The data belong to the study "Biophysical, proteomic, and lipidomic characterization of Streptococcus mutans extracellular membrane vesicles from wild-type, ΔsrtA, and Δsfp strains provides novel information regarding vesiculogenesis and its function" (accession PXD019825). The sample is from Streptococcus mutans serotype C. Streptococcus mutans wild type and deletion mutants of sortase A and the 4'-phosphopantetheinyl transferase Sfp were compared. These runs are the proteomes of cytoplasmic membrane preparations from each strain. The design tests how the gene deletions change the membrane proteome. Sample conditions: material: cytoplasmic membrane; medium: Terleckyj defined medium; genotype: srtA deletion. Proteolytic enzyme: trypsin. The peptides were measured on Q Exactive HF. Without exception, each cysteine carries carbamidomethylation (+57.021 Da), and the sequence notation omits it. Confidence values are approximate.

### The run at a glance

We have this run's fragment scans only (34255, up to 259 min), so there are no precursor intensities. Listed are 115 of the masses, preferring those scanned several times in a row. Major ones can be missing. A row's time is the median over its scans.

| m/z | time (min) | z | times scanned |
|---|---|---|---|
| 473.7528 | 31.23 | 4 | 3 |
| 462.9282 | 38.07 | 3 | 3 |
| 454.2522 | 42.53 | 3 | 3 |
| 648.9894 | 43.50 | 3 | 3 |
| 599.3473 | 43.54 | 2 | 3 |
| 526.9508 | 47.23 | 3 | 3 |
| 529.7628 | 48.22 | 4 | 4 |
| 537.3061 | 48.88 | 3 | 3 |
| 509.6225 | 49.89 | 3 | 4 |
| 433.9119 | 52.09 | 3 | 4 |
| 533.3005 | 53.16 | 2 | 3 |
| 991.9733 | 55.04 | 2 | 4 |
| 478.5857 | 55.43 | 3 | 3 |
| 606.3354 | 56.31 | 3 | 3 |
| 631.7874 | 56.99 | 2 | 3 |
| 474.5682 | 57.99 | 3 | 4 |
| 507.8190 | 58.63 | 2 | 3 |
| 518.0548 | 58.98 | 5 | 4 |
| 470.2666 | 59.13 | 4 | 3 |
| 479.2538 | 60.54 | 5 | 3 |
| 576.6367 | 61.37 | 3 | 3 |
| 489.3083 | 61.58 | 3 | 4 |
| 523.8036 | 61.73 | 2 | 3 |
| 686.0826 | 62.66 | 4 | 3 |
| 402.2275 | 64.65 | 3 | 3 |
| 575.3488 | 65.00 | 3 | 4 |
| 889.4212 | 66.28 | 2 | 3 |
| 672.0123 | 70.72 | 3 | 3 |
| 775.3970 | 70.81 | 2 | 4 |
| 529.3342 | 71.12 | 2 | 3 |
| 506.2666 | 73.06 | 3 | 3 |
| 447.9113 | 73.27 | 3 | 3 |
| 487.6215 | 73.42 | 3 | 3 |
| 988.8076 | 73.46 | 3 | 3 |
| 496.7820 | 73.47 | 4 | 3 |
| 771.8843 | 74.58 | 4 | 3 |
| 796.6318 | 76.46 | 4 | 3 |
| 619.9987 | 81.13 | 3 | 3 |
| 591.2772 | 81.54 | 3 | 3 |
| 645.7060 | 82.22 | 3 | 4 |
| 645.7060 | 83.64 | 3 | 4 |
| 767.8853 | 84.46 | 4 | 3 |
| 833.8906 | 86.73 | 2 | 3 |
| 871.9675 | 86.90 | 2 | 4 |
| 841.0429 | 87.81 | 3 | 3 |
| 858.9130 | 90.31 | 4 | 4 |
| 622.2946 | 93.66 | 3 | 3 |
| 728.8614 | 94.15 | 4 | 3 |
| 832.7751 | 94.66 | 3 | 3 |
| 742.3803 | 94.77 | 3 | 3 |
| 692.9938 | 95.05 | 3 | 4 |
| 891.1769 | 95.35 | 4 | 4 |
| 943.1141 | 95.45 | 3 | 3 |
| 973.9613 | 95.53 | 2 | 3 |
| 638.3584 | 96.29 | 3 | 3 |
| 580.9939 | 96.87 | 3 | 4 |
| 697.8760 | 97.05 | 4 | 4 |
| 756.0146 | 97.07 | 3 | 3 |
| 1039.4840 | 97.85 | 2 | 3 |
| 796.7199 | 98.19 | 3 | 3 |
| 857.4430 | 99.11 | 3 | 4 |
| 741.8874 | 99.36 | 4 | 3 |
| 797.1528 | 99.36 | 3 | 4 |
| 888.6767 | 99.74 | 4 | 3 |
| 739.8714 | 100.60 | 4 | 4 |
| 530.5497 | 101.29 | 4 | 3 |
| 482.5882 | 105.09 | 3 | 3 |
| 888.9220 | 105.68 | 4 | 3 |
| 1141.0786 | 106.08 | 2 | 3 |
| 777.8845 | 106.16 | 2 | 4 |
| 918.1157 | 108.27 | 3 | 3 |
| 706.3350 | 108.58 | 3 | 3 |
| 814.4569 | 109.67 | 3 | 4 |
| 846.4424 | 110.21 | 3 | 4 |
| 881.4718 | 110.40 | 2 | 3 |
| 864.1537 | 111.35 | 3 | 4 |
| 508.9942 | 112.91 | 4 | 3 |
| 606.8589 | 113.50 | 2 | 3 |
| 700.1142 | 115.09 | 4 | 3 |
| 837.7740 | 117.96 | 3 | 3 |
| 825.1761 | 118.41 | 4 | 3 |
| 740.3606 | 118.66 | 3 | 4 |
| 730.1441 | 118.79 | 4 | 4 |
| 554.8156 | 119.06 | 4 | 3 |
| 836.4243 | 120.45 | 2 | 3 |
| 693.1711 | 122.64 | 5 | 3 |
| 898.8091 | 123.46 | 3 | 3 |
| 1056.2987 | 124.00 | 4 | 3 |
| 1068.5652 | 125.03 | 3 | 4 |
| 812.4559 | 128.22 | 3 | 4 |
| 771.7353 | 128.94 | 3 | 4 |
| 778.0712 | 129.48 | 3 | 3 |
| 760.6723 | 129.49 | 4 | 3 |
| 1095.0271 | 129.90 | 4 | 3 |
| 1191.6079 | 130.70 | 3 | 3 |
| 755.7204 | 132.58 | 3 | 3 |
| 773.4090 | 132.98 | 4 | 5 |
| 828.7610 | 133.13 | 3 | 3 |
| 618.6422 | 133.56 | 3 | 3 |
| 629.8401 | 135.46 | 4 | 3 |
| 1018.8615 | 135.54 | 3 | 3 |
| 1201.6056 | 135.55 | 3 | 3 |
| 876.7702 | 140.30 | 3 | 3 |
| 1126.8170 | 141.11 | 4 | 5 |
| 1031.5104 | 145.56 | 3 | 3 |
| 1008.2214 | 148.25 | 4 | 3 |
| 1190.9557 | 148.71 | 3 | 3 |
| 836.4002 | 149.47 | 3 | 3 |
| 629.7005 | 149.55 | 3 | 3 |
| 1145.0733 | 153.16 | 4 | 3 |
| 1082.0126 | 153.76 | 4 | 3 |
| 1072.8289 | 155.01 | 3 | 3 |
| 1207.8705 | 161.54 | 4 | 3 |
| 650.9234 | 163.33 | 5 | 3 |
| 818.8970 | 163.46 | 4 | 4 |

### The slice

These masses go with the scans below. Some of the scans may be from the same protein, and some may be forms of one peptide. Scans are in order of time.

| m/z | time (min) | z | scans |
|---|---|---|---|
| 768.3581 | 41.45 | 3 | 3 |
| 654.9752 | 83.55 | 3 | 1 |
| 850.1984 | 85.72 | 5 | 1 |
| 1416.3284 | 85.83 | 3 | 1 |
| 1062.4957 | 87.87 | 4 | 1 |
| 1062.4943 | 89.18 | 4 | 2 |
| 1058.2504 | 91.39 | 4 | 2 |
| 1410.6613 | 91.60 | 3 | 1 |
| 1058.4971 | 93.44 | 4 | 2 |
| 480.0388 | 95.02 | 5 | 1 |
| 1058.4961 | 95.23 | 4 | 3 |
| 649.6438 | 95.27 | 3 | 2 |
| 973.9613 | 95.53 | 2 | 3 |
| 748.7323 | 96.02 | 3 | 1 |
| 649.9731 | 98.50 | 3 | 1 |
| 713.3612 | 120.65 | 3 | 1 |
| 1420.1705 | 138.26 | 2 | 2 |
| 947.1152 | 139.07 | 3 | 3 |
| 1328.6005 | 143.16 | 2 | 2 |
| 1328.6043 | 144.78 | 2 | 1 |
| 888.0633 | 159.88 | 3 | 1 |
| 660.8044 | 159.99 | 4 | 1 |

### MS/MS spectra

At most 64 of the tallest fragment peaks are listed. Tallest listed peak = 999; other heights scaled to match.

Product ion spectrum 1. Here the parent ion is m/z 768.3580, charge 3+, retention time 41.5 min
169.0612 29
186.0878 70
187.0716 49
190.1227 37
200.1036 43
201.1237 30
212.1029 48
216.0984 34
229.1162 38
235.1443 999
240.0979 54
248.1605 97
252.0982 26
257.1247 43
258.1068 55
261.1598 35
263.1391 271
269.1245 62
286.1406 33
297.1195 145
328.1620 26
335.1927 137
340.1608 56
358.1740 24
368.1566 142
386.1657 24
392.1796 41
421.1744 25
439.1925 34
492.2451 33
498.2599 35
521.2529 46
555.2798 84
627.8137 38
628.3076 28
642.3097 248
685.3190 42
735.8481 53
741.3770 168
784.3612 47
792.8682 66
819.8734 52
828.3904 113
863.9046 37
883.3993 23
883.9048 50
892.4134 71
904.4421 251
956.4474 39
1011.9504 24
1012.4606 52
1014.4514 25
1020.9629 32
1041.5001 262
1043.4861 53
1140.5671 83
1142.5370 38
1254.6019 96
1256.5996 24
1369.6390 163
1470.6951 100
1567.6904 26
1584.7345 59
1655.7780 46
Plausible peptides: {"YVEGAGAANTN[Deamidated]NVHYVSGYSTK": "strong, 90%", "YVEGAGAANTNN[Deamidated]VHYVSGYSTK": "very weak, 10%"}
Fragment matches under the best match:
ion	m/z
internal EG-H2O	169.0612
internal AN	186.0878
internal EG	187.0716
internal AGA	200.1036
internal VE-CO	201.1237
internal NT	216.0984
internal VE	229.1162
a2	235.1443
internal EGA-H2O	240.0979
y2	248.1605
internal AAN	257.1247
internal EGA	258.1068
b2	263.1391
internal VEG	286.1406
y3	335.1927
internal AANT	358.1740
b3	392.1796
y4	498.2599
y9++	521.2529
y5	555.2798
y11++	627.8137
y6	642.3097
y12++	685.3190
y13++	735.8481
y7	741.3770
y14-NH3++	784.3612
y14++	792.8682
y15-NH3++	819.8734
y15++	828.3904
y16++	863.9046
y17-NH3++	883.9048
y17++	892.4134
y8	904.4421
y19++	956.4474
y20-H2O++	1011.9504
y20-NH3++	1012.4606
y20++	1020.9629
y9	1041.5001
y10	1140.5671
y11	1254.6019
y12	1369.6390
y13	1470.6951
y14-NH3	1567.6904
y14	1584.7345
y15	1655.7780

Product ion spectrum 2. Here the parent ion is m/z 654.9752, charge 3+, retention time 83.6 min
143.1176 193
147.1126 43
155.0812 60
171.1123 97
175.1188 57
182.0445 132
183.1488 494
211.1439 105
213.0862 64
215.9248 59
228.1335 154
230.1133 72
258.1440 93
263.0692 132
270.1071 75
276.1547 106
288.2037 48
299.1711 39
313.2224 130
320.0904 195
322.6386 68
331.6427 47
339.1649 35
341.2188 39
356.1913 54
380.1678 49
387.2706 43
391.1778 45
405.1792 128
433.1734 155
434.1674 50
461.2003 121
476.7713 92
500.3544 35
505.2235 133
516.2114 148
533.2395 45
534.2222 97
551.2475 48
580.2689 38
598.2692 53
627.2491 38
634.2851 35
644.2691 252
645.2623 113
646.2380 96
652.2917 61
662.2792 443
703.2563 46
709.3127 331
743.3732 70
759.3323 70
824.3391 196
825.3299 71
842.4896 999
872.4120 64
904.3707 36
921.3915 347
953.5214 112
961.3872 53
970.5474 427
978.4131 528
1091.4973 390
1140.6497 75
Plausible peptides: {"DM[Oxidation]GLTQPILGPDGFNDEK": "very strong, 99%"}
Fragment matches:
ion	m/z
y1	147.1126
internal GP	155.0812
internal PI-CO	183.1488
internal PI	211.1439
internal PD	213.0862
internal TQ	230.1133
y2-H2O	258.1440
b2	263.0692
internal GPD	270.1071
y2	276.1547
b3	320.0904
y3	391.1778
a4	405.1792
b4	433.1734
internal DGFN	434.1674
y8++	461.2003
y4	505.2235
b5-H2O	516.2114
b5	534.2222
y5-H2O	634.2851
b6-H2O	644.2691
y5	652.2917
b6	662.2792
y6	709.3127
b7	759.3323
y7	824.3391
b8	872.4120
y8-NH3	904.3707
y8	921.3915
y9-NH3	961.3872
y9	978.4131
y10	1091.4973
Another precursor seems to contribute: GLGIQPNMLVIR [z=2] - b2 171.1123, y1 175.1188, b3 228.1335, y2 288.2037, b4 341.2188, y3 387.2706, y4 500.3544, y7 842.4896, y8 970.5474, y10 1140.6497

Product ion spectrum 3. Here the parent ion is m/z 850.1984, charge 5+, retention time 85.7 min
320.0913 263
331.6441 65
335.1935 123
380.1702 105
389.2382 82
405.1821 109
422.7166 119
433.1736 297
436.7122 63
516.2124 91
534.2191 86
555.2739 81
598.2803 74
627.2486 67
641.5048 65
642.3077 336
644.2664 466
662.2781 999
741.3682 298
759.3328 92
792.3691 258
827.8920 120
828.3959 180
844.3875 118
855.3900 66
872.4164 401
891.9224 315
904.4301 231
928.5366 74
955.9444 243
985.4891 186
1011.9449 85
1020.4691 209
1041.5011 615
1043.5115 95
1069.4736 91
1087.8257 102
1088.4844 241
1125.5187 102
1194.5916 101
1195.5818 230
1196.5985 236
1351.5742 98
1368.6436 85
Plausible peptides: {"DM[Oxidation]GLTQPILGPDGFNDEKYVEGAGAANTNNVHYVSGYSTK isolated at M+1": "moderate, 80%", "DM[Oxidation]GLTQPILGPDGFN[Deamidated]DEKYVEGAGAANTNNVHYVSGYSTK": "very weak, 10%"}
Fragment matches under the best match:
ion	m/z
b3	320.0913
y3	335.1935
b4	433.1736
b5-H2O	516.2124
b5	534.2191
y5	555.2739
b6-CH4SO	598.2803
y6	642.3077
b6-H2O	644.2664
b6	662.2781
y7	741.3682
b7	759.3328
y14++	792.3691
y15++	827.8920
y15++ 13C	828.3959
b8-NH3	855.3900
b8	872.4164
y17++	891.9224
y8	904.4301
y19++	955.9444
b9	985.4891
y20-NH3++	1011.9449
y20++	1020.4691
y9	1041.5011
y31+++	1087.8257
y32+++	1125.5187
y34+++	1195.5818
y12	1368.6436

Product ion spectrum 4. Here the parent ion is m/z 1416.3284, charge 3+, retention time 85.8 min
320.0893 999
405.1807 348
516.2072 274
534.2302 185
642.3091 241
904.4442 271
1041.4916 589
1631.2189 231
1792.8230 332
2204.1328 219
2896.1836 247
Plausible peptides: {"DM[Oxidation]GLTQPILGPDGFNDEKYVEGAGAANTNNVHYVSGYSTK isolated at M+1": "weak, 60%"}
Fragment matches:
ion	m/z
b3	320.0893
b5-H2O	516.2072
b5	534.2302
y6	642.3091
y8	904.4442
y9	1041.4916
y31++	1631.2189
y34++	1792.8230

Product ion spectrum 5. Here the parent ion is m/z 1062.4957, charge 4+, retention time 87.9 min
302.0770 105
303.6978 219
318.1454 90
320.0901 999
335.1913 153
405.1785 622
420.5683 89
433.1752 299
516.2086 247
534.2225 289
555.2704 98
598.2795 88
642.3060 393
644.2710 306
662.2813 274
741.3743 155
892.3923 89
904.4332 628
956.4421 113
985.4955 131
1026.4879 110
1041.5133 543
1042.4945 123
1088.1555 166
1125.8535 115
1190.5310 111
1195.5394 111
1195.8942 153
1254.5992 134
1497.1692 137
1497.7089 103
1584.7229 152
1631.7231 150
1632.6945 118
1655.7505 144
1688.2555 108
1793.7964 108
Plausible peptides: {"DM[Oxidation]GLTQPILGPDGFNDEKYVEGAGAANTN[Deamidated]NVHYVSGYSTK": "weak, 40%", "DM[Oxidation]GLTQPILGPDGFNDEKYVEGAGAAN[Deamidated]TNNVHYVSGYSTK": "weak, 40%", "DM[Oxidation]GLTQPILGPDGFNDEKYVEGAGAANTNN[Deamidated]VHYVSGYSTK": "very weak, 10%"}
Fragment matches under the best match:
ion	m/z
b3-H2O	302.0770
internal M[Oxidation]GL	318.1454
b3	320.0901
y3	335.1913
a4	405.1785
b4	433.1752
b5-H2O	516.2086
b5	534.2225
y5	555.2704
b6-CH4SO	598.2795
y6	642.3060
b6-H2O	644.2710
b6	662.2813
y7	741.3743
y8	904.4332
y19++	956.4421
b9	985.4955
y31+++	1088.1555
y32+++	1125.8535
y34+++	1195.8942
b12	1254.5992
b29++	1497.1692
y14	1584.7229
y31++	1631.7231
y15	1655.7505
y32++	1688.2555

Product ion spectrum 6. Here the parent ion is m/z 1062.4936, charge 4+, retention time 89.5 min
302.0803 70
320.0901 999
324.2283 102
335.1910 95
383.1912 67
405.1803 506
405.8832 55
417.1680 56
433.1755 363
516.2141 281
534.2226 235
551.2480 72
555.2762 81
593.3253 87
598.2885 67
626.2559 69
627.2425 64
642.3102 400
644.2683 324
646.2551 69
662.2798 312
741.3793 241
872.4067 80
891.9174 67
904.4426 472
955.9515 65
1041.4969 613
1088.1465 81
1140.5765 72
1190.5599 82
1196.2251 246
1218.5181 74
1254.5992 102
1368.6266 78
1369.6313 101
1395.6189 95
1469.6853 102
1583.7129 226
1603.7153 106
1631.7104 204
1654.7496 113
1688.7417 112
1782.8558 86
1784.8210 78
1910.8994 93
Against scan 1, this peptide measures about 1943.89 Da heavier. The peaks in common include that scan's y3, y5, y6, y7, y8, y9 and y10.
Plausible peptides: {"DM[Oxidation]GLTQPILGPDGFN[Deamidated]DEKYVEGAGAANTNNVHYVSGYSTK": "weak, 60%", "DM[Oxidation]GLTQPILGPDGFNDEKYVEGAGAANTNNVHYVSGYSTK isolated at M+1": "very weak, 15%"}
Fragment matches under the best match:
ion	m/z
b3-H2O	302.0803
b3	320.0901
internal PIL	324.2283
y3	335.1910
internal LGPD	383.1912
a4	405.1803
b4	433.1755
b5-H2O	516.2141
b5	534.2226
y5	555.2762
internal PILGPD	593.3253
y6	642.3102
b6-H2O	644.2683
b6	662.2798
y7	741.3793
b8	872.4067
y17++	891.9174
y8	904.4426
y19++	955.9515
y9	1041.4969
y31+++	1088.1465
y10	1140.5765
b12	1254.5992
y13	1469.6853
b31++	1603.7153
y31++	1631.7104
y15	1654.7496
b16	1688.7417
y17	1782.8558
y34-NH3++	1784.8210
y19	1910.8994

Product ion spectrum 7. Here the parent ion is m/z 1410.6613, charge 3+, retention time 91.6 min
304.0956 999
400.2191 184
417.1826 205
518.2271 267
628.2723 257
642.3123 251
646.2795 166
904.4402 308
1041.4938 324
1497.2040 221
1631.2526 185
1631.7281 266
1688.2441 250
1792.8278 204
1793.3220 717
Relative to scan 1, this peptide measures about 1926.91 Da heavier. Recurring here: scan 1's y6, y8 and y9.
Plausible peptides: {"DMGLTQPILGPDGFNDEKYVEGAGAANTNNVHYVSGYSTK": "weak, 60%"}
Fragment matches:
ion	m/z
b3	304.0956
internal GLTQ	400.2191
b4	417.1826
b5	518.2271
b6-H2O	628.2723
y6	642.3123
b6	646.2795
y8	904.4402
y9	1041.4938
y31++	1631.2526
y34++	1792.8278
y34++ 13C	1793.3220

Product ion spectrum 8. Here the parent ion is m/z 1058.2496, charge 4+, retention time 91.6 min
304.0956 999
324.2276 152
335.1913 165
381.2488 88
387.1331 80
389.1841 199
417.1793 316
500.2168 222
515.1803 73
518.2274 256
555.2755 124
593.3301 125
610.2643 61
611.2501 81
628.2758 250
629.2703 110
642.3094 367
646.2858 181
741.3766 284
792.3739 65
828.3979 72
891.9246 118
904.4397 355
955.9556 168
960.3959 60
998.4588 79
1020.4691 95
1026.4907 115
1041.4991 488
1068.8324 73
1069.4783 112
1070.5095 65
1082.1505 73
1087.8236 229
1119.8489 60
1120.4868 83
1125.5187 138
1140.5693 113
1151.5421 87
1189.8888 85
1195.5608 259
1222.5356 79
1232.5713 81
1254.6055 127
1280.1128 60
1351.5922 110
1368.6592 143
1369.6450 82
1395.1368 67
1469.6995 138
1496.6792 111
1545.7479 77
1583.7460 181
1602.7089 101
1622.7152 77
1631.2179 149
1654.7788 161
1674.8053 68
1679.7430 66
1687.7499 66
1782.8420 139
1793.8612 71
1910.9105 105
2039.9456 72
Against scan 1, the neutral mass is about 1926.92 Da heavier. Shared peaks include that scan's y3, y5, y6, y7, y8, y9, y10 and y11.
Plausible peptides: {"DMGLTQPILGPDGFNDEKYVEGAGAANTNNVHYVSGYSTK": "very strong, 99%"}
Fragment matches:
ion	m/z
b3	304.0956
internal PIL	324.2276
y3	335.1913
internal PILG	381.2488
a4	389.1841
b4	417.1793
b5-H2O	500.2168
b5	518.2274
y5	555.2755
internal PILGPD	593.3301
b6-H2O	628.2758
y6	642.3094
b6	646.2858
y7	741.3766
y14++	792.3739
y17++	891.9246
y8	904.4397
y19++	955.9556
y20++	1020.4691
y9	1041.4991
y30+++	1068.8324
y31+++	1087.8236
y32+++	1125.5187
y10	1140.5693
y22++	1151.5421
y34+++	1195.5608
y11	1254.6055
y24++	1280.1128
y12	1368.6592
y13	1469.6995
y28++	1496.6792
y14	1583.7460
y30++	1602.7089
y31-NH3++	1622.7152
y31++	1631.2179
y15	1654.7788
y17	1782.8420
y19	1910.9105
y20	2039.9456

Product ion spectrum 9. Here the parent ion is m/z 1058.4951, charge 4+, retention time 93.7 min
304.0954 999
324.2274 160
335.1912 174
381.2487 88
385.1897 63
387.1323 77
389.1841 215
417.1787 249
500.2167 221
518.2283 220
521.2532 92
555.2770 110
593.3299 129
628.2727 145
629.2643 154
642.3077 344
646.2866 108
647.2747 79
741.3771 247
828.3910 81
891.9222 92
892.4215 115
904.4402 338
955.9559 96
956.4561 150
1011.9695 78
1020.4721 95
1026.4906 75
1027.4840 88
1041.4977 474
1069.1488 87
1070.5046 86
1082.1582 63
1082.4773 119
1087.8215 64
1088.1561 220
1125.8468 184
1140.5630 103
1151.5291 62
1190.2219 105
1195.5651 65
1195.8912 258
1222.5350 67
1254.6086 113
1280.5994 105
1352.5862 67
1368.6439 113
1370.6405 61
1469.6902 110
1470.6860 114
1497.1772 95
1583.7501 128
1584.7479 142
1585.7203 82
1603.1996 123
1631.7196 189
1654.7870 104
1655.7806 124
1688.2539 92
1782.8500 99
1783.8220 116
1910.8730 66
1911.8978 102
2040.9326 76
Plausible peptides: {"DMGLTQPILGPDGFN[Deamidated]DEKYVEGAGAANTNNVHYVSGYSTK": "very weak, 35%", "DMGLTQPILGPDGFNDEKYVEGAGAAN[Deamidated]TNNVHYVSGYSTK": "very weak, 30%", "DMGLTQPILGPDGFNDEKYVEGAGAANTN[Deamidated]NVHYVSGYSTK": "very weak, 5%"}
Fragment matches under the best match:
ion	m/z
b3	304.0954
internal PIL	324.2274
y3	335.1912
internal PILG	381.2487
a4	389.1841
b4	417.1787
b5-H2O	500.2167
b5	518.2283
y9++	521.2532
y5	555.2770
internal PILGPD	593.3299
b6-H2O	628.2727
b6-NH3	629.2643
y6	642.3077
b6	646.2866
y7	741.3771
y17++	891.9222
y17++ 13C	892.4215
y8	904.4402
y19++	955.9559
y19++ 13C	956.4561
y20-NH3++	1011.9695
y20++	1020.4721
y9	1041.4977
y30+++	1069.1488
y31+++	1088.1561
y32+++	1125.8468
y10	1140.5630
y22++	1151.5291
y34+++	1195.8912
y11	1254.6086
y12	1368.6439
y13	1469.6902
y13 13C	1470.6860
y28++	1497.1772
y14	1583.7501
y14 13C	1584.7479
y30++	1603.1996
y31++	1631.7196
y15	1654.7870
y15 13C	1655.7806
y32++	1688.2539
y17	1782.8500
y19	1910.8730

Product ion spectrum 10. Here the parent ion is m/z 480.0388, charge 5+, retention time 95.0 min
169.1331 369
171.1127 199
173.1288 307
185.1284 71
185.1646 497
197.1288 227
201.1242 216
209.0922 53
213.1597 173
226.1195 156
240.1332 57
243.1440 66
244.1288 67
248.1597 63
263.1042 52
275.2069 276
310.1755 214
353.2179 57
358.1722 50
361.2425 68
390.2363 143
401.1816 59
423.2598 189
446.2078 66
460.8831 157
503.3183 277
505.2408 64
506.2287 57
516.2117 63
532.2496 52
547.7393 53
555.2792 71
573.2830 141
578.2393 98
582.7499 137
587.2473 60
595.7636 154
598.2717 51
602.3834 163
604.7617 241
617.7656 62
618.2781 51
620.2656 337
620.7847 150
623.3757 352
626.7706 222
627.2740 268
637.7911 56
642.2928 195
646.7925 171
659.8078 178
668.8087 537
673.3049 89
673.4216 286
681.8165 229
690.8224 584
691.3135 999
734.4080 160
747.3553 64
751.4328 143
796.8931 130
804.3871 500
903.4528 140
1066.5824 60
Plausible peptides: {"NKDFDAIVIPGYYTETGLITK, carrying a calcium ion in place of two protons (+37.947 Da) at an undetermined site": "strong, 90%"}
Fragment matches:
ion	m/z
b2-NH3	226.1195
b2	243.1440
y2	248.1597
b3	358.1722
y3	361.2425
b4	505.2408
y9++	532.2496
b5	620.2656
y11++	642.2928
y12-H2O++	681.8165
y12++	690.8224
y13++	747.3553
y14++	796.8931
b7	804.3871
b8	903.4528

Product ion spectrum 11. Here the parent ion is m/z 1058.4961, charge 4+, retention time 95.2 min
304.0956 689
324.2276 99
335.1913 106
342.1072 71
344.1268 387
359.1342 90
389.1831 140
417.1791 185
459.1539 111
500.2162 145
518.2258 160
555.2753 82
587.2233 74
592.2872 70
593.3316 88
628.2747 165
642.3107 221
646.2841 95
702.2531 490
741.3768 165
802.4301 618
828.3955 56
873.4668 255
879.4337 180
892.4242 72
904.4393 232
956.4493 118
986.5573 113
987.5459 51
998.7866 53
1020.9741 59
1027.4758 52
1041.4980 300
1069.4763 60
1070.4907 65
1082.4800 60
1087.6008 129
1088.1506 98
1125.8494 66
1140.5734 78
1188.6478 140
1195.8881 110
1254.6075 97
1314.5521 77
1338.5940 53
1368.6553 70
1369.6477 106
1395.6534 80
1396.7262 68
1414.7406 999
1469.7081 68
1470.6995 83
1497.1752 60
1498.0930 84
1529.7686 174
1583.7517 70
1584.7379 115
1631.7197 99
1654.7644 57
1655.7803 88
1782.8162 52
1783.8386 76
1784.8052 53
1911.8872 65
Relative to scan 8, the neutral mass is about 0.99 Da heavier. Shared peaks include scan 8's y6, y7, y8, y9, y10, y11, y12 and y13. Moved by the same mass, divided by the ion's charge: scan 8's y14 to 1584.7379, y15 to 1655.7803, y17 to 1783.8386, y17++ to 892.4242, y19 to 1911.8872.
Plausible peptides: {"DMGLTQPILGPDGFNDEKYVEGAGAAN[Deamidated]TNNVHYVSGYSTK": "moderate, 75%", "DMGLTQPILGPDGFNDEKYVEGAGAANTN[Deamidated]NVHYVSGYSTK": "very weak, 20%"}
Fragment matches under the best match:
ion	m/z
b3	304.0956
internal PIL	324.2276
y3	335.1913
a4	389.1831
b4	417.1791
b5-H2O	500.2162
b5	518.2258
y5	555.2753
internal PILGPD	593.3316
b6-H2O	628.2747
y6	642.3107
b6	646.2841
y7	741.3768
y15++	828.3955
y17++	892.4242
y8	904.4393
y19++	956.4493
y20++	1020.9741
y9	1041.4980
y21++	1070.4907
y31+++	1088.1506
y32+++	1125.8494
y10	1140.5734
y34+++	1195.8881
y11	1254.6075
y12	1368.6553
y12 13C	1369.6477
y13	1469.7081
y13 13C	1470.6995
y28++	1497.1752
y14	1584.7379
y31++	1631.7197
b16-NH3	1654.7644
y15	1655.7803
b17-H2O	1782.8162
y17	1783.8386
y34-NH3++	1784.8052
y19	1911.8872

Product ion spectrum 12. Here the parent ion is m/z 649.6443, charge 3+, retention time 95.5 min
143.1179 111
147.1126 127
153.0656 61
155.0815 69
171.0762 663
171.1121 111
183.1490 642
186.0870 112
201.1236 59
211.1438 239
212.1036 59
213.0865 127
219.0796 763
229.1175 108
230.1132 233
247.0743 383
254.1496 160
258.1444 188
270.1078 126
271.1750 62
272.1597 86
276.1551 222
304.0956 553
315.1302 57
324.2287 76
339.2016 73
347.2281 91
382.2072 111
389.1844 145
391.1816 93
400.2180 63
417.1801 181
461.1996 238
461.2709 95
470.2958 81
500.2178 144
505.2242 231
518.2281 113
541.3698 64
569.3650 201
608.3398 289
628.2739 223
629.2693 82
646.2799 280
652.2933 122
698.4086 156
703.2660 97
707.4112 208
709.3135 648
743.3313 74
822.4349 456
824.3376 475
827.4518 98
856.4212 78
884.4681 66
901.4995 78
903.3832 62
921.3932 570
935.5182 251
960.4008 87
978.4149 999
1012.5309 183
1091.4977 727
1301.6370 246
Compared with scan 2, the neutral mass is about 15.99 Da lighter. Recurring here: scan 2's y4, y5, y6, y7, y8, y8++, y9 and y10. Shifted by that mass: scan 2's b2 to 247.0743, b3 to 304.0956, b4 to 417.1801, b5 to 518.2281, b6 to 646.2799.
Plausible peptides: {"DMGLTQPILGPDGFNDEK": "very strong, 99%"}
Fragment matches:
ion	m/z
internal GL-CO	143.1179
y1	147.1126
internal GP	155.0815
internal GL	171.1121
internal PI-CO	183.1490
internal PI	211.1438
internal TQ-H2O	212.1036
internal PD	213.0865
a2	219.0796
internal TQ	230.1132
b2	247.0743
internal GLT-H2O	254.1496
y2-H2O	258.1444
internal GPD	270.1078
internal GLT	272.1597
y2	276.1551
b3	304.0956
internal PIL	324.2287
internal QPI	339.2016
a4	389.1844
y3	391.1816
internal GLTQ	400.2180
b4	417.1801
y8++	461.1996
b5-H2O	500.2178
y4	505.2242
b5	518.2281
b6-H2O	628.2739
b6	646.2799
y5	652.2933
y6	709.3135
b7	743.3313
y7	824.3376
b8	856.4212
y8-H2O	903.3832
y8	921.3932
y9-H2O	960.4008
y9	978.4149
y10	1091.4977
y12	1301.6370
Another precursor seems to contribute: KLDLVEEGQLDVFNSLK [z=3] - y3 347.2281, y4 461.2709, b4 470.2958, b5 569.3650, y5 608.3398, b6 698.4086, y6 707.4112, y7 822.4349, b7 827.4518, b8 884.4681, y8 935.5182, b9 1012.5309

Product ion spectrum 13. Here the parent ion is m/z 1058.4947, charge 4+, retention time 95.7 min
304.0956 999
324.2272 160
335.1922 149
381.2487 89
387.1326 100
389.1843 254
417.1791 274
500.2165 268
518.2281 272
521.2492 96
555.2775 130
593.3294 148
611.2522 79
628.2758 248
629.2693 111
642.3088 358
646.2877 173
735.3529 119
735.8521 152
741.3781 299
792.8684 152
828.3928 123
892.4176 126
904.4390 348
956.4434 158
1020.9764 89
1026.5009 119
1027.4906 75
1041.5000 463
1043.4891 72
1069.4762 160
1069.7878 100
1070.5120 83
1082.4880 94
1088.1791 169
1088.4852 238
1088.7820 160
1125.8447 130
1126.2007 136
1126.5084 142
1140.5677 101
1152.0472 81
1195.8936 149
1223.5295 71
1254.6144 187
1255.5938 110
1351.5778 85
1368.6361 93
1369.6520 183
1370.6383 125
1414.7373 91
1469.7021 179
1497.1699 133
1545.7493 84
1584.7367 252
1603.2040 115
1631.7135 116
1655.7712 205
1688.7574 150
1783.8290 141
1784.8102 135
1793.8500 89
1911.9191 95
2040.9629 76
Against scan 8, the neutral mass is about 0.98 Da heavier. Recurring here: scan 8's y6, y7, y8, y9, y10, y11, y12 and y13. Moved by the same mass, divided by the ion's charge: scan 8's y14 to 1584.7367, y14++ to 792.8684, y15 to 1655.7712, y17 to 1783.8290, y17++ to 892.4176.
Plausible peptides: {"DMGLTQPILGPDGFNDEKYVEGAGAAN[Deamidated]TNNVHYVSGYSTK": "strong, 95%"}
Fragment matches:
ion	m/z
b3	304.0956
internal PIL	324.2272
y3	335.1922
internal PILG	381.2487
a4	389.1843
b4	417.1791
b5-H2O	500.2165
b5	518.2281
y9++	521.2492
y5	555.2775
internal PILGPD	593.3294
b6-H2O	628.2758
b6-NH3	629.2693
y6	642.3088
b6	646.2877
y13++	735.3529
y13++ 13C	735.8521
y7	741.3781
y14++	792.8684
y15++	828.3928
y17++	892.4176
y8	904.4390
y19++	956.4434
y20++	1020.9764
y9	1041.5000
y21++	1070.5120
y32+++	1125.8447
y10	1140.5677
y22++	1152.0472
y34+++	1195.8936
y11	1254.6144
y12	1368.6361
y13	1469.7021
y28++	1497.1699
y14	1584.7367
y30++	1603.2040
y31++	1631.7135
y15	1655.7712
y17	1783.8290
y34-NH3++	1784.8102

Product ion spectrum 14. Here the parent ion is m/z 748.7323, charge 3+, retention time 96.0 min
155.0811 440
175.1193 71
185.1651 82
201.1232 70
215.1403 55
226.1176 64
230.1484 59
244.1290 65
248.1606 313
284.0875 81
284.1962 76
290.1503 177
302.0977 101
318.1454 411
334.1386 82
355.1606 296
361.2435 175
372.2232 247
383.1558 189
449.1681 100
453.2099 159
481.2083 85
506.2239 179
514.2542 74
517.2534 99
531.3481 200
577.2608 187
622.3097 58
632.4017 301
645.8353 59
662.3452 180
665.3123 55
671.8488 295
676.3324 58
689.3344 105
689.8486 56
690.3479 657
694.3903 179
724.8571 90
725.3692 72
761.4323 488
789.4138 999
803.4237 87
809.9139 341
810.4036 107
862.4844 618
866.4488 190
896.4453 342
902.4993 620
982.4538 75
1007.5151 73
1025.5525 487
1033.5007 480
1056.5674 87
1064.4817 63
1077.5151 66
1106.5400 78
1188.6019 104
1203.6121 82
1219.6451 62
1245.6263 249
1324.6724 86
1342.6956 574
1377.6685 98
Plausible peptides: {"KDFDAIVIPGYYTETGLITK": "very strong, 99%"}
Fragment matches:
ion	m/z
internal PG	155.0811
internal IT	215.1403
b2-H2O	226.1176
y2-H2O	230.1484
b2	244.1290
y2	248.1606
internal AIV	284.1962
internal PGY	318.1454
internal FDA	334.1386
y3	361.2435
y7-H2O++	372.2232
internal DFDA	449.1681
internal PGYY	481.2083
b4	506.2239
y5	531.3481
b5	577.2608
y6	632.4017
y12++	671.8488
b6	690.3479
y7	761.4323
b7	789.4138
y8	862.4844
b8	902.4993
y9	1025.5525
b10	1056.5674
y10	1188.6019
b11	1219.6451
y11	1245.6263
y12-H2O	1324.6724
y12	1342.6956

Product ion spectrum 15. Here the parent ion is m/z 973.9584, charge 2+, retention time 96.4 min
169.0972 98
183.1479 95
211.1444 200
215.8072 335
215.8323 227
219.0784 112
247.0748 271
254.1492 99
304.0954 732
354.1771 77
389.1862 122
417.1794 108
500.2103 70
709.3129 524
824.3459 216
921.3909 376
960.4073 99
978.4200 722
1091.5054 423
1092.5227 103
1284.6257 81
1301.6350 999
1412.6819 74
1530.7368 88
Same neutral mass as scan 12, in a different charge state. Shared peaks include scan 12's b3, b4, y6, y7, y8, y9, y10 and y12.
Plausible peptides: {"DMGLTQPILGPDGFNDEK": "very strong, 99%"}
Fragment matches:
ion	m/z
internal PI-CO	183.1479
internal PI	211.1444
a2	219.0784
b2	247.0748
b3	304.0954
a4	389.1862
b4	417.1794
b5-H2O	500.2103
y6	709.3129
y7	824.3459
y8	921.3909
y9-H2O	960.4073
y9	978.4200
y10	1091.5054
y12-NH3	1284.6257
y12	1301.6350
y13-NH3	1412.6819
y14	1530.7368

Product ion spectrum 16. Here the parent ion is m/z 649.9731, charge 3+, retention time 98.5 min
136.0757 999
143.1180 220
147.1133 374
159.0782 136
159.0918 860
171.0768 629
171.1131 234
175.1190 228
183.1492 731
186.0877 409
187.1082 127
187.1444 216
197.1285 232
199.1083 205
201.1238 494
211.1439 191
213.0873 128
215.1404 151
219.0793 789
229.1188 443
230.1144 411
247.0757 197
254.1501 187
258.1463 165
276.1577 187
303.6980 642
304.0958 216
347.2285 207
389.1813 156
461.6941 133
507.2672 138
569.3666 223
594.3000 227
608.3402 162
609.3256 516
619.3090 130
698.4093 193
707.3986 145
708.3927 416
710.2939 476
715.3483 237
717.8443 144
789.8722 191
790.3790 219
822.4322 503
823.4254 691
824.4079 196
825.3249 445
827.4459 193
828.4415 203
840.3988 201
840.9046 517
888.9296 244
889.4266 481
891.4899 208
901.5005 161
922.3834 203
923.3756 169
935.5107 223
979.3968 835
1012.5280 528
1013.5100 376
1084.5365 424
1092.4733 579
Against scan 12, this peptide measures about 0.99 Da heavier. Recurring here: scan 12's b2, b3, y1 and y2. Shifted by that mass, divided by the ion's charge: that scan's y6 to 710.2939, y7 to 825.3249, y8 to 922.3834, y8++ to 461.6941, y9 to 979.3968.
Plausible peptides: {"DMGLTQPILGPDGFN[Deamidated]DEK": "strong, 90%"}
Fragment matches:
ion	m/z
y1	147.1133
a2	219.0793
b2	247.0757
y2-H2O	258.1463
y2	276.1577
b3	304.0958
y8++	461.6941
y6	710.2939
y7	825.3249
y8	922.3834
y9	979.3968
y10	1092.4733

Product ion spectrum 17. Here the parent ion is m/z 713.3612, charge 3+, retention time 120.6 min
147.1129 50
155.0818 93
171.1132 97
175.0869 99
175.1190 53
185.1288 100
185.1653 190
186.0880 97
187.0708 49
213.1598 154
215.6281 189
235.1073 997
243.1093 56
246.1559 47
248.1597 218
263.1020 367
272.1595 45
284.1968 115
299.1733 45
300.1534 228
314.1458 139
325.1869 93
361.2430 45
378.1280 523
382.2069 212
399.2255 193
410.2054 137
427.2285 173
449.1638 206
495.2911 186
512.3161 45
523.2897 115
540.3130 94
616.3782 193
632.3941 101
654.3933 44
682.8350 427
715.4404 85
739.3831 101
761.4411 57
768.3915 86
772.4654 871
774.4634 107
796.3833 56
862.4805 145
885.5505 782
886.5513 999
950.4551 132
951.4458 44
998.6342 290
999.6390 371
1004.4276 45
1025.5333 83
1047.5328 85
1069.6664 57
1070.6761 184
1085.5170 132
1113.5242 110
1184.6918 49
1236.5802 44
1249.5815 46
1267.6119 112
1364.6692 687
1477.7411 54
Plausible peptides: unassigned

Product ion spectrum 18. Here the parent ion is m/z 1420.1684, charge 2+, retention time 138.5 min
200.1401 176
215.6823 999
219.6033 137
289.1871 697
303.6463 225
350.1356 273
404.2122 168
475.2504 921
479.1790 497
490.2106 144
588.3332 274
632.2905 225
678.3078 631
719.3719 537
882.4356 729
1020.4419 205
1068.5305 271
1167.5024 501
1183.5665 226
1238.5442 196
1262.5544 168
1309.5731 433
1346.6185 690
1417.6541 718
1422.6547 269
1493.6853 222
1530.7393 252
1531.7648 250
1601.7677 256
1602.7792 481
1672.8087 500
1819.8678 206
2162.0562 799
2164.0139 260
Plausible peptides: {"AKYGEEPNMFAALAYDSVYMIADAAK": "very strong, 99%"}
Fragment matches:
ion	m/z
b2	200.1401
y3	289.1871
internal YGE	350.1356
y4	404.2122
y5	475.2504
internal PNMF	490.2106
y6	588.3332
b6	678.3078
y7	719.3719
y8	882.4356
b9	1020.4419
y10	1068.5305
b10	1167.5024
y11	1183.5665
b11	1238.5442
b12	1309.5731
y12	1346.6185
y13	1417.6541
b13	1422.6547
b14	1493.6853
y14	1530.7393
y15	1601.7677
y15 13C	1602.7792
y16	1672.8087
y17	1819.8678
y20	2162.0562

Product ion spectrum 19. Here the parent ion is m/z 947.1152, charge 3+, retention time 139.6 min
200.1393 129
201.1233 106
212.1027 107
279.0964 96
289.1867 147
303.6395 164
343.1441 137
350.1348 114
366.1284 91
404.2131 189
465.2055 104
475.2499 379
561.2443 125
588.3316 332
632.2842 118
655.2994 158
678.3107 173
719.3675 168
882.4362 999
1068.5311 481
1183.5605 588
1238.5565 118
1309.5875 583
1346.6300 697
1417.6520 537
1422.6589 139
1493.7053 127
The same neutral mass as scan 18, in a different charge state. The peaks in common include that scan's y5, y6, y7, y8, y10, y11, y12 and y13.
Plausible peptides: {"AKYGEEPNMFAALAYDSVYMIADAAK": "very strong, 99%"}
Fragment matches:
ion	m/z
b2	200.1393
y2-NH3	201.1233
internal PN	212.1027
internal YD	279.0964
y3	289.1867
internal PNM	343.1441
internal YGE	350.1348
internal YDS	366.1284
y4	404.2131
y5	475.2499
internal PNMFA	561.2443
y6	588.3316
internal PNMFAA	632.2842
b12++	655.2994
b6	678.3107
y7	719.3675
y8	882.4362
y10	1068.5311
y11	1183.5605
b11	1238.5565
b12	1309.5875
y12	1346.6300
y13	1417.6520
b13	1422.6589
b14	1493.7053

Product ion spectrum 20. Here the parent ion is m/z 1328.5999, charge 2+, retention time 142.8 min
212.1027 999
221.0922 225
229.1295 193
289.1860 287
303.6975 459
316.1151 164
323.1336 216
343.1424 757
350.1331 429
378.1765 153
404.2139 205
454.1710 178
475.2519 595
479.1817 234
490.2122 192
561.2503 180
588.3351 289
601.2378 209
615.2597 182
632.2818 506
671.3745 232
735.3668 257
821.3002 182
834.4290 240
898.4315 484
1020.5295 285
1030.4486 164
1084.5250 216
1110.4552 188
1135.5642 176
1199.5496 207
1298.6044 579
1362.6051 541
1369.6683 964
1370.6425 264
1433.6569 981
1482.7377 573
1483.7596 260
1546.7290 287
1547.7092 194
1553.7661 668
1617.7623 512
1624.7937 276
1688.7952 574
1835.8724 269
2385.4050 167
Against scan 18, this peptide measures about 183.14 Da lighter. Recurring here: that scan's y3, y4, y5 and y6.
Plausible peptides: {"YGEEPNMFAALAYDSVYM[Oxidation]IADAAK": "very strong, 99%"}
Fragment matches:
ion	m/z
internal PN	212.1027
b2	221.0922
y3	289.1860
internal GEE	316.1151
internal PNM	343.1424
b3	350.1331
y4	404.2139
y5	475.2519
b4	479.1817
internal PNMF	490.2122
internal PNMFA	561.2503
y6	588.3351
internal PNMFAA	632.2818
y7	735.3668
b7	821.3002
y8-CH4SO	834.4290
y8	898.4315
y10-CH4SO	1020.5295
y10	1084.5250
b10	1110.4552
y11-CH4SO	1135.5642
y11	1199.5496
y12	1362.6051
y13	1433.6569
y14-CH4SO	1482.7377
y14	1546.7290
y15	1617.7623
y16	1688.7952
y17	1835.8724

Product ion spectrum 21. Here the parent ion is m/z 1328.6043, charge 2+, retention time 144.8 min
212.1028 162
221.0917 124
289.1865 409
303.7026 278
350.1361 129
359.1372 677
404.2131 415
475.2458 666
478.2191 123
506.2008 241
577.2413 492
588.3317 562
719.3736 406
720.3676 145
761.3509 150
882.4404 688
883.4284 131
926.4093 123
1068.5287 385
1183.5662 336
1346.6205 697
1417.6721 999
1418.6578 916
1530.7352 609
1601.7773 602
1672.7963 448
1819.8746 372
Same precursor as scan 20, but 2 min later. A modification may sit on another residue here, which would move the fragments between the two sites. Recurring here: scan 20's b2, b3, y3, y4, y5 and y6.
Plausible peptides: {"YGEEPNM[Oxidation]FAALAYDSVYMIADAAK": "very strong, 99%"}
Fragment matches:
ion	m/z
internal PN	212.1028
b2	221.0917
y3	289.1865
b3	350.1361
internal PNM[Oxidation]	359.1372
y4	404.2131
y5	475.2458
internal PNM[Oxidation]F	506.2008
internal PNM[Oxidation]FA	577.2413
y6	588.3317
y7	719.3736
y8	882.4404
y10	1068.5287
y11	1183.5662
y12	1346.6205
y13	1417.6721
y14	1530.7352
y15	1601.7773
y16	1672.7963
y17	1819.8746

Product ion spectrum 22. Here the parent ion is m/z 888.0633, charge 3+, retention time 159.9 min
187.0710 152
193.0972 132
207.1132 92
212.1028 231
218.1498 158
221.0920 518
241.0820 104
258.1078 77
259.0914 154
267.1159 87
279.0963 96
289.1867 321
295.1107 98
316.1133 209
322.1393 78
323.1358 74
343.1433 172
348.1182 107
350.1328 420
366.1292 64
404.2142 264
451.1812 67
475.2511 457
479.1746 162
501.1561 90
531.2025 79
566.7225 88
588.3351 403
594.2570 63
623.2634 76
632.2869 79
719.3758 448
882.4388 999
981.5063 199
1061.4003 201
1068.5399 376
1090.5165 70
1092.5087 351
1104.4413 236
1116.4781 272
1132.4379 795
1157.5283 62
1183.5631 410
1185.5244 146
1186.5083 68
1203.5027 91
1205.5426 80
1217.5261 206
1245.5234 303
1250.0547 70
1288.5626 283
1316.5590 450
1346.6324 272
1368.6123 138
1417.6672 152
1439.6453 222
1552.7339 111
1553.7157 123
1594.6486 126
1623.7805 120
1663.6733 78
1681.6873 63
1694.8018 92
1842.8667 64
Plausible peptides: unknown

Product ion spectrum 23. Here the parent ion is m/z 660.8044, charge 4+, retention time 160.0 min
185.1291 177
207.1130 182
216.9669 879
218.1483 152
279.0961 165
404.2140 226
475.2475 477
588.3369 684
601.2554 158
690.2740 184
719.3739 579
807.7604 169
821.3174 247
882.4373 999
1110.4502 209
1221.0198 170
Against scan 20, the neutral mass is about 16.00 Da lighter. The peaks in common include that scan's b7, b10, y4, y5 and y6. Moved by the same mass: scan 20's y7 to 719.3739, y8 to 882.4373.
Plausible peptides: {"YGEEPNMFAALAYDSVYMIADAAK": "strong, 90%"}
Fragment matches:
ion	m/z
internal AL	185.1291
y2	218.1483
internal YD	279.0961
y4	404.2140
y5	475.2475
y6	588.3369
b6	690.2740
y7	719.3739
b7	821.3174
y8	882.4373
b10	1110.4502

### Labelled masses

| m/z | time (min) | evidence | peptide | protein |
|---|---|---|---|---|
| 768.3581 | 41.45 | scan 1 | YVEGAGAANTN[Deamidated]NVHYVSGYSTK (site uncertain) | ABC transporter substrate-binding protein (A0AAX1K2I9) |
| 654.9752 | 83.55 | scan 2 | DM[Oxidation]GLTQPILGPDGFNDEK | ABC transporter substrate-binding protein (A0AAX1K2I9) |
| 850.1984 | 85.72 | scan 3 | DM[Oxidation]GLTQPILGPDGFNDEKYVEGAGAANTNNVHYVSGYSTK isolated at M+1 (uncertain) | ABC transporter substrate-binding protein (A0AAX1K2I9) |
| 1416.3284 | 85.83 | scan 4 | DM[Oxidation]GLTQPILGPDGFNDEKYVEGAGAANTNNVHYVSGYSTK isolated at M+1 (uncertain) | ABC transporter substrate-binding protein (A0AAX1K2I9), if the peptide is right |
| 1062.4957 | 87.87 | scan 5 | DM[Oxidation]GLTQPILGPDGFNDEKYVEGAGAANTN[Deamidated]NVHYVSGYSTK (site uncertain) | ABC transporter substrate-binding protein (A0AAX1K2I9) |
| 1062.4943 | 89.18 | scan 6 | DM[Oxidation]GLTQPILGPDGFN[Deamidated]DEKYVEGAGAANTNNVHYVSGYSTK (uncertain) | ABC transporter substrate-binding protein (A0AAX1K2I9), if the peptide is right |
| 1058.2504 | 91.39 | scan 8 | DMGLTQPILGPDGFNDEKYVEGAGAANTNNVHYVSGYSTK | ABC transporter substrate-binding protein (A0AAX1K2I9) |
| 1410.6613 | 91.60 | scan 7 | DMGLTQPILGPDGFNDEKYVEGAGAANTNNVHYVSGYSTK (uncertain) | ABC transporter substrate-binding protein (A0AAX1K2I9), if the peptide is right |
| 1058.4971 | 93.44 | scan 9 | DMGLTQPILGPDGFN[Deamidated]DEKYVEGAGAANTNNVHYVSGYSTK (only a guess) | ABC transporter substrate-binding protein (A0AAX1K2I9), if the peptide is right |
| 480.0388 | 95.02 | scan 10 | NKDFDAIVIPGYYTETGLITK, carrying a calcium ion in place of two protons (+37.947 Da) at an undetermined site | ABC transporter substrate-binding protein (A0AAX1K2I9) |
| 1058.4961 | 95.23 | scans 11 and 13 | DMGLTQPILGPDGFNDEKYVEGAGAAN[Deamidated]TNNVHYVSGYSTK | ABC transporter substrate-binding protein (A0AAX1K2I9) |
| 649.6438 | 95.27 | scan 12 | DMGLTQPILGPDGFNDEK | ABC transporter substrate-binding protein (A0AAX1K2I9) |
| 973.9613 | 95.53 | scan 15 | DMGLTQPILGPDGFNDEK | ABC transporter substrate-binding protein (A0AAX1K2I9) |
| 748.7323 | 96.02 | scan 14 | KDFDAIVIPGYYTETGLITK | ABC transporter substrate-binding protein (A0AAX1K2I9) |
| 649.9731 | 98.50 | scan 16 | DMGLTQPILGPDGFN[Deamidated]DEK | ABC transporter substrate-binding protein (A0AAX1K2I9) |
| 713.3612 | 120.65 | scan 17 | unassigned | - |
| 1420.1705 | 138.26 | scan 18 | AKYGEEPNMFAALAYDSVYMIADAAK | ABC transporter substrate-binding protein (A0AAX1K2I9) |
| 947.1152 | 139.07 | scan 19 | AKYGEEPNMFAALAYDSVYMIADAAK | ABC transporter substrate-binding protein (A0AAX1K2I9) |
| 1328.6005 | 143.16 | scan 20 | YGEEPNMFAALAYDSVYM[Oxidation]IADAAK | ABC transporter substrate-binding protein (A0AAX1K2I9) |
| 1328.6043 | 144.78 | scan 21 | YGEEPNM[Oxidation]FAALAYDSVYMIADAAK | ABC transporter substrate-binding protein (A0AAX1K2I9) |
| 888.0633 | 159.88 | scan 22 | unassigned | - |
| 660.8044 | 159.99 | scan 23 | YGEEPNMFAALAYDSVYMIADAAK | ABC transporter substrate-binding protein (A0AAX1K2I9) |

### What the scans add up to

- Scans 1, 2, 3, 5, 8, 10, 11, 12, 13, 14, 15, 16, 18, 19, 20, 21 and 23: 7 peptides of ABC transporter substrate-binding protein (IGS65_000420, A0AAX1K2I9). These scans cover residues 230-250, 254-293 and 309-334 of its 390 residues. Scans 4, 6, 7 and 9 may belong here too.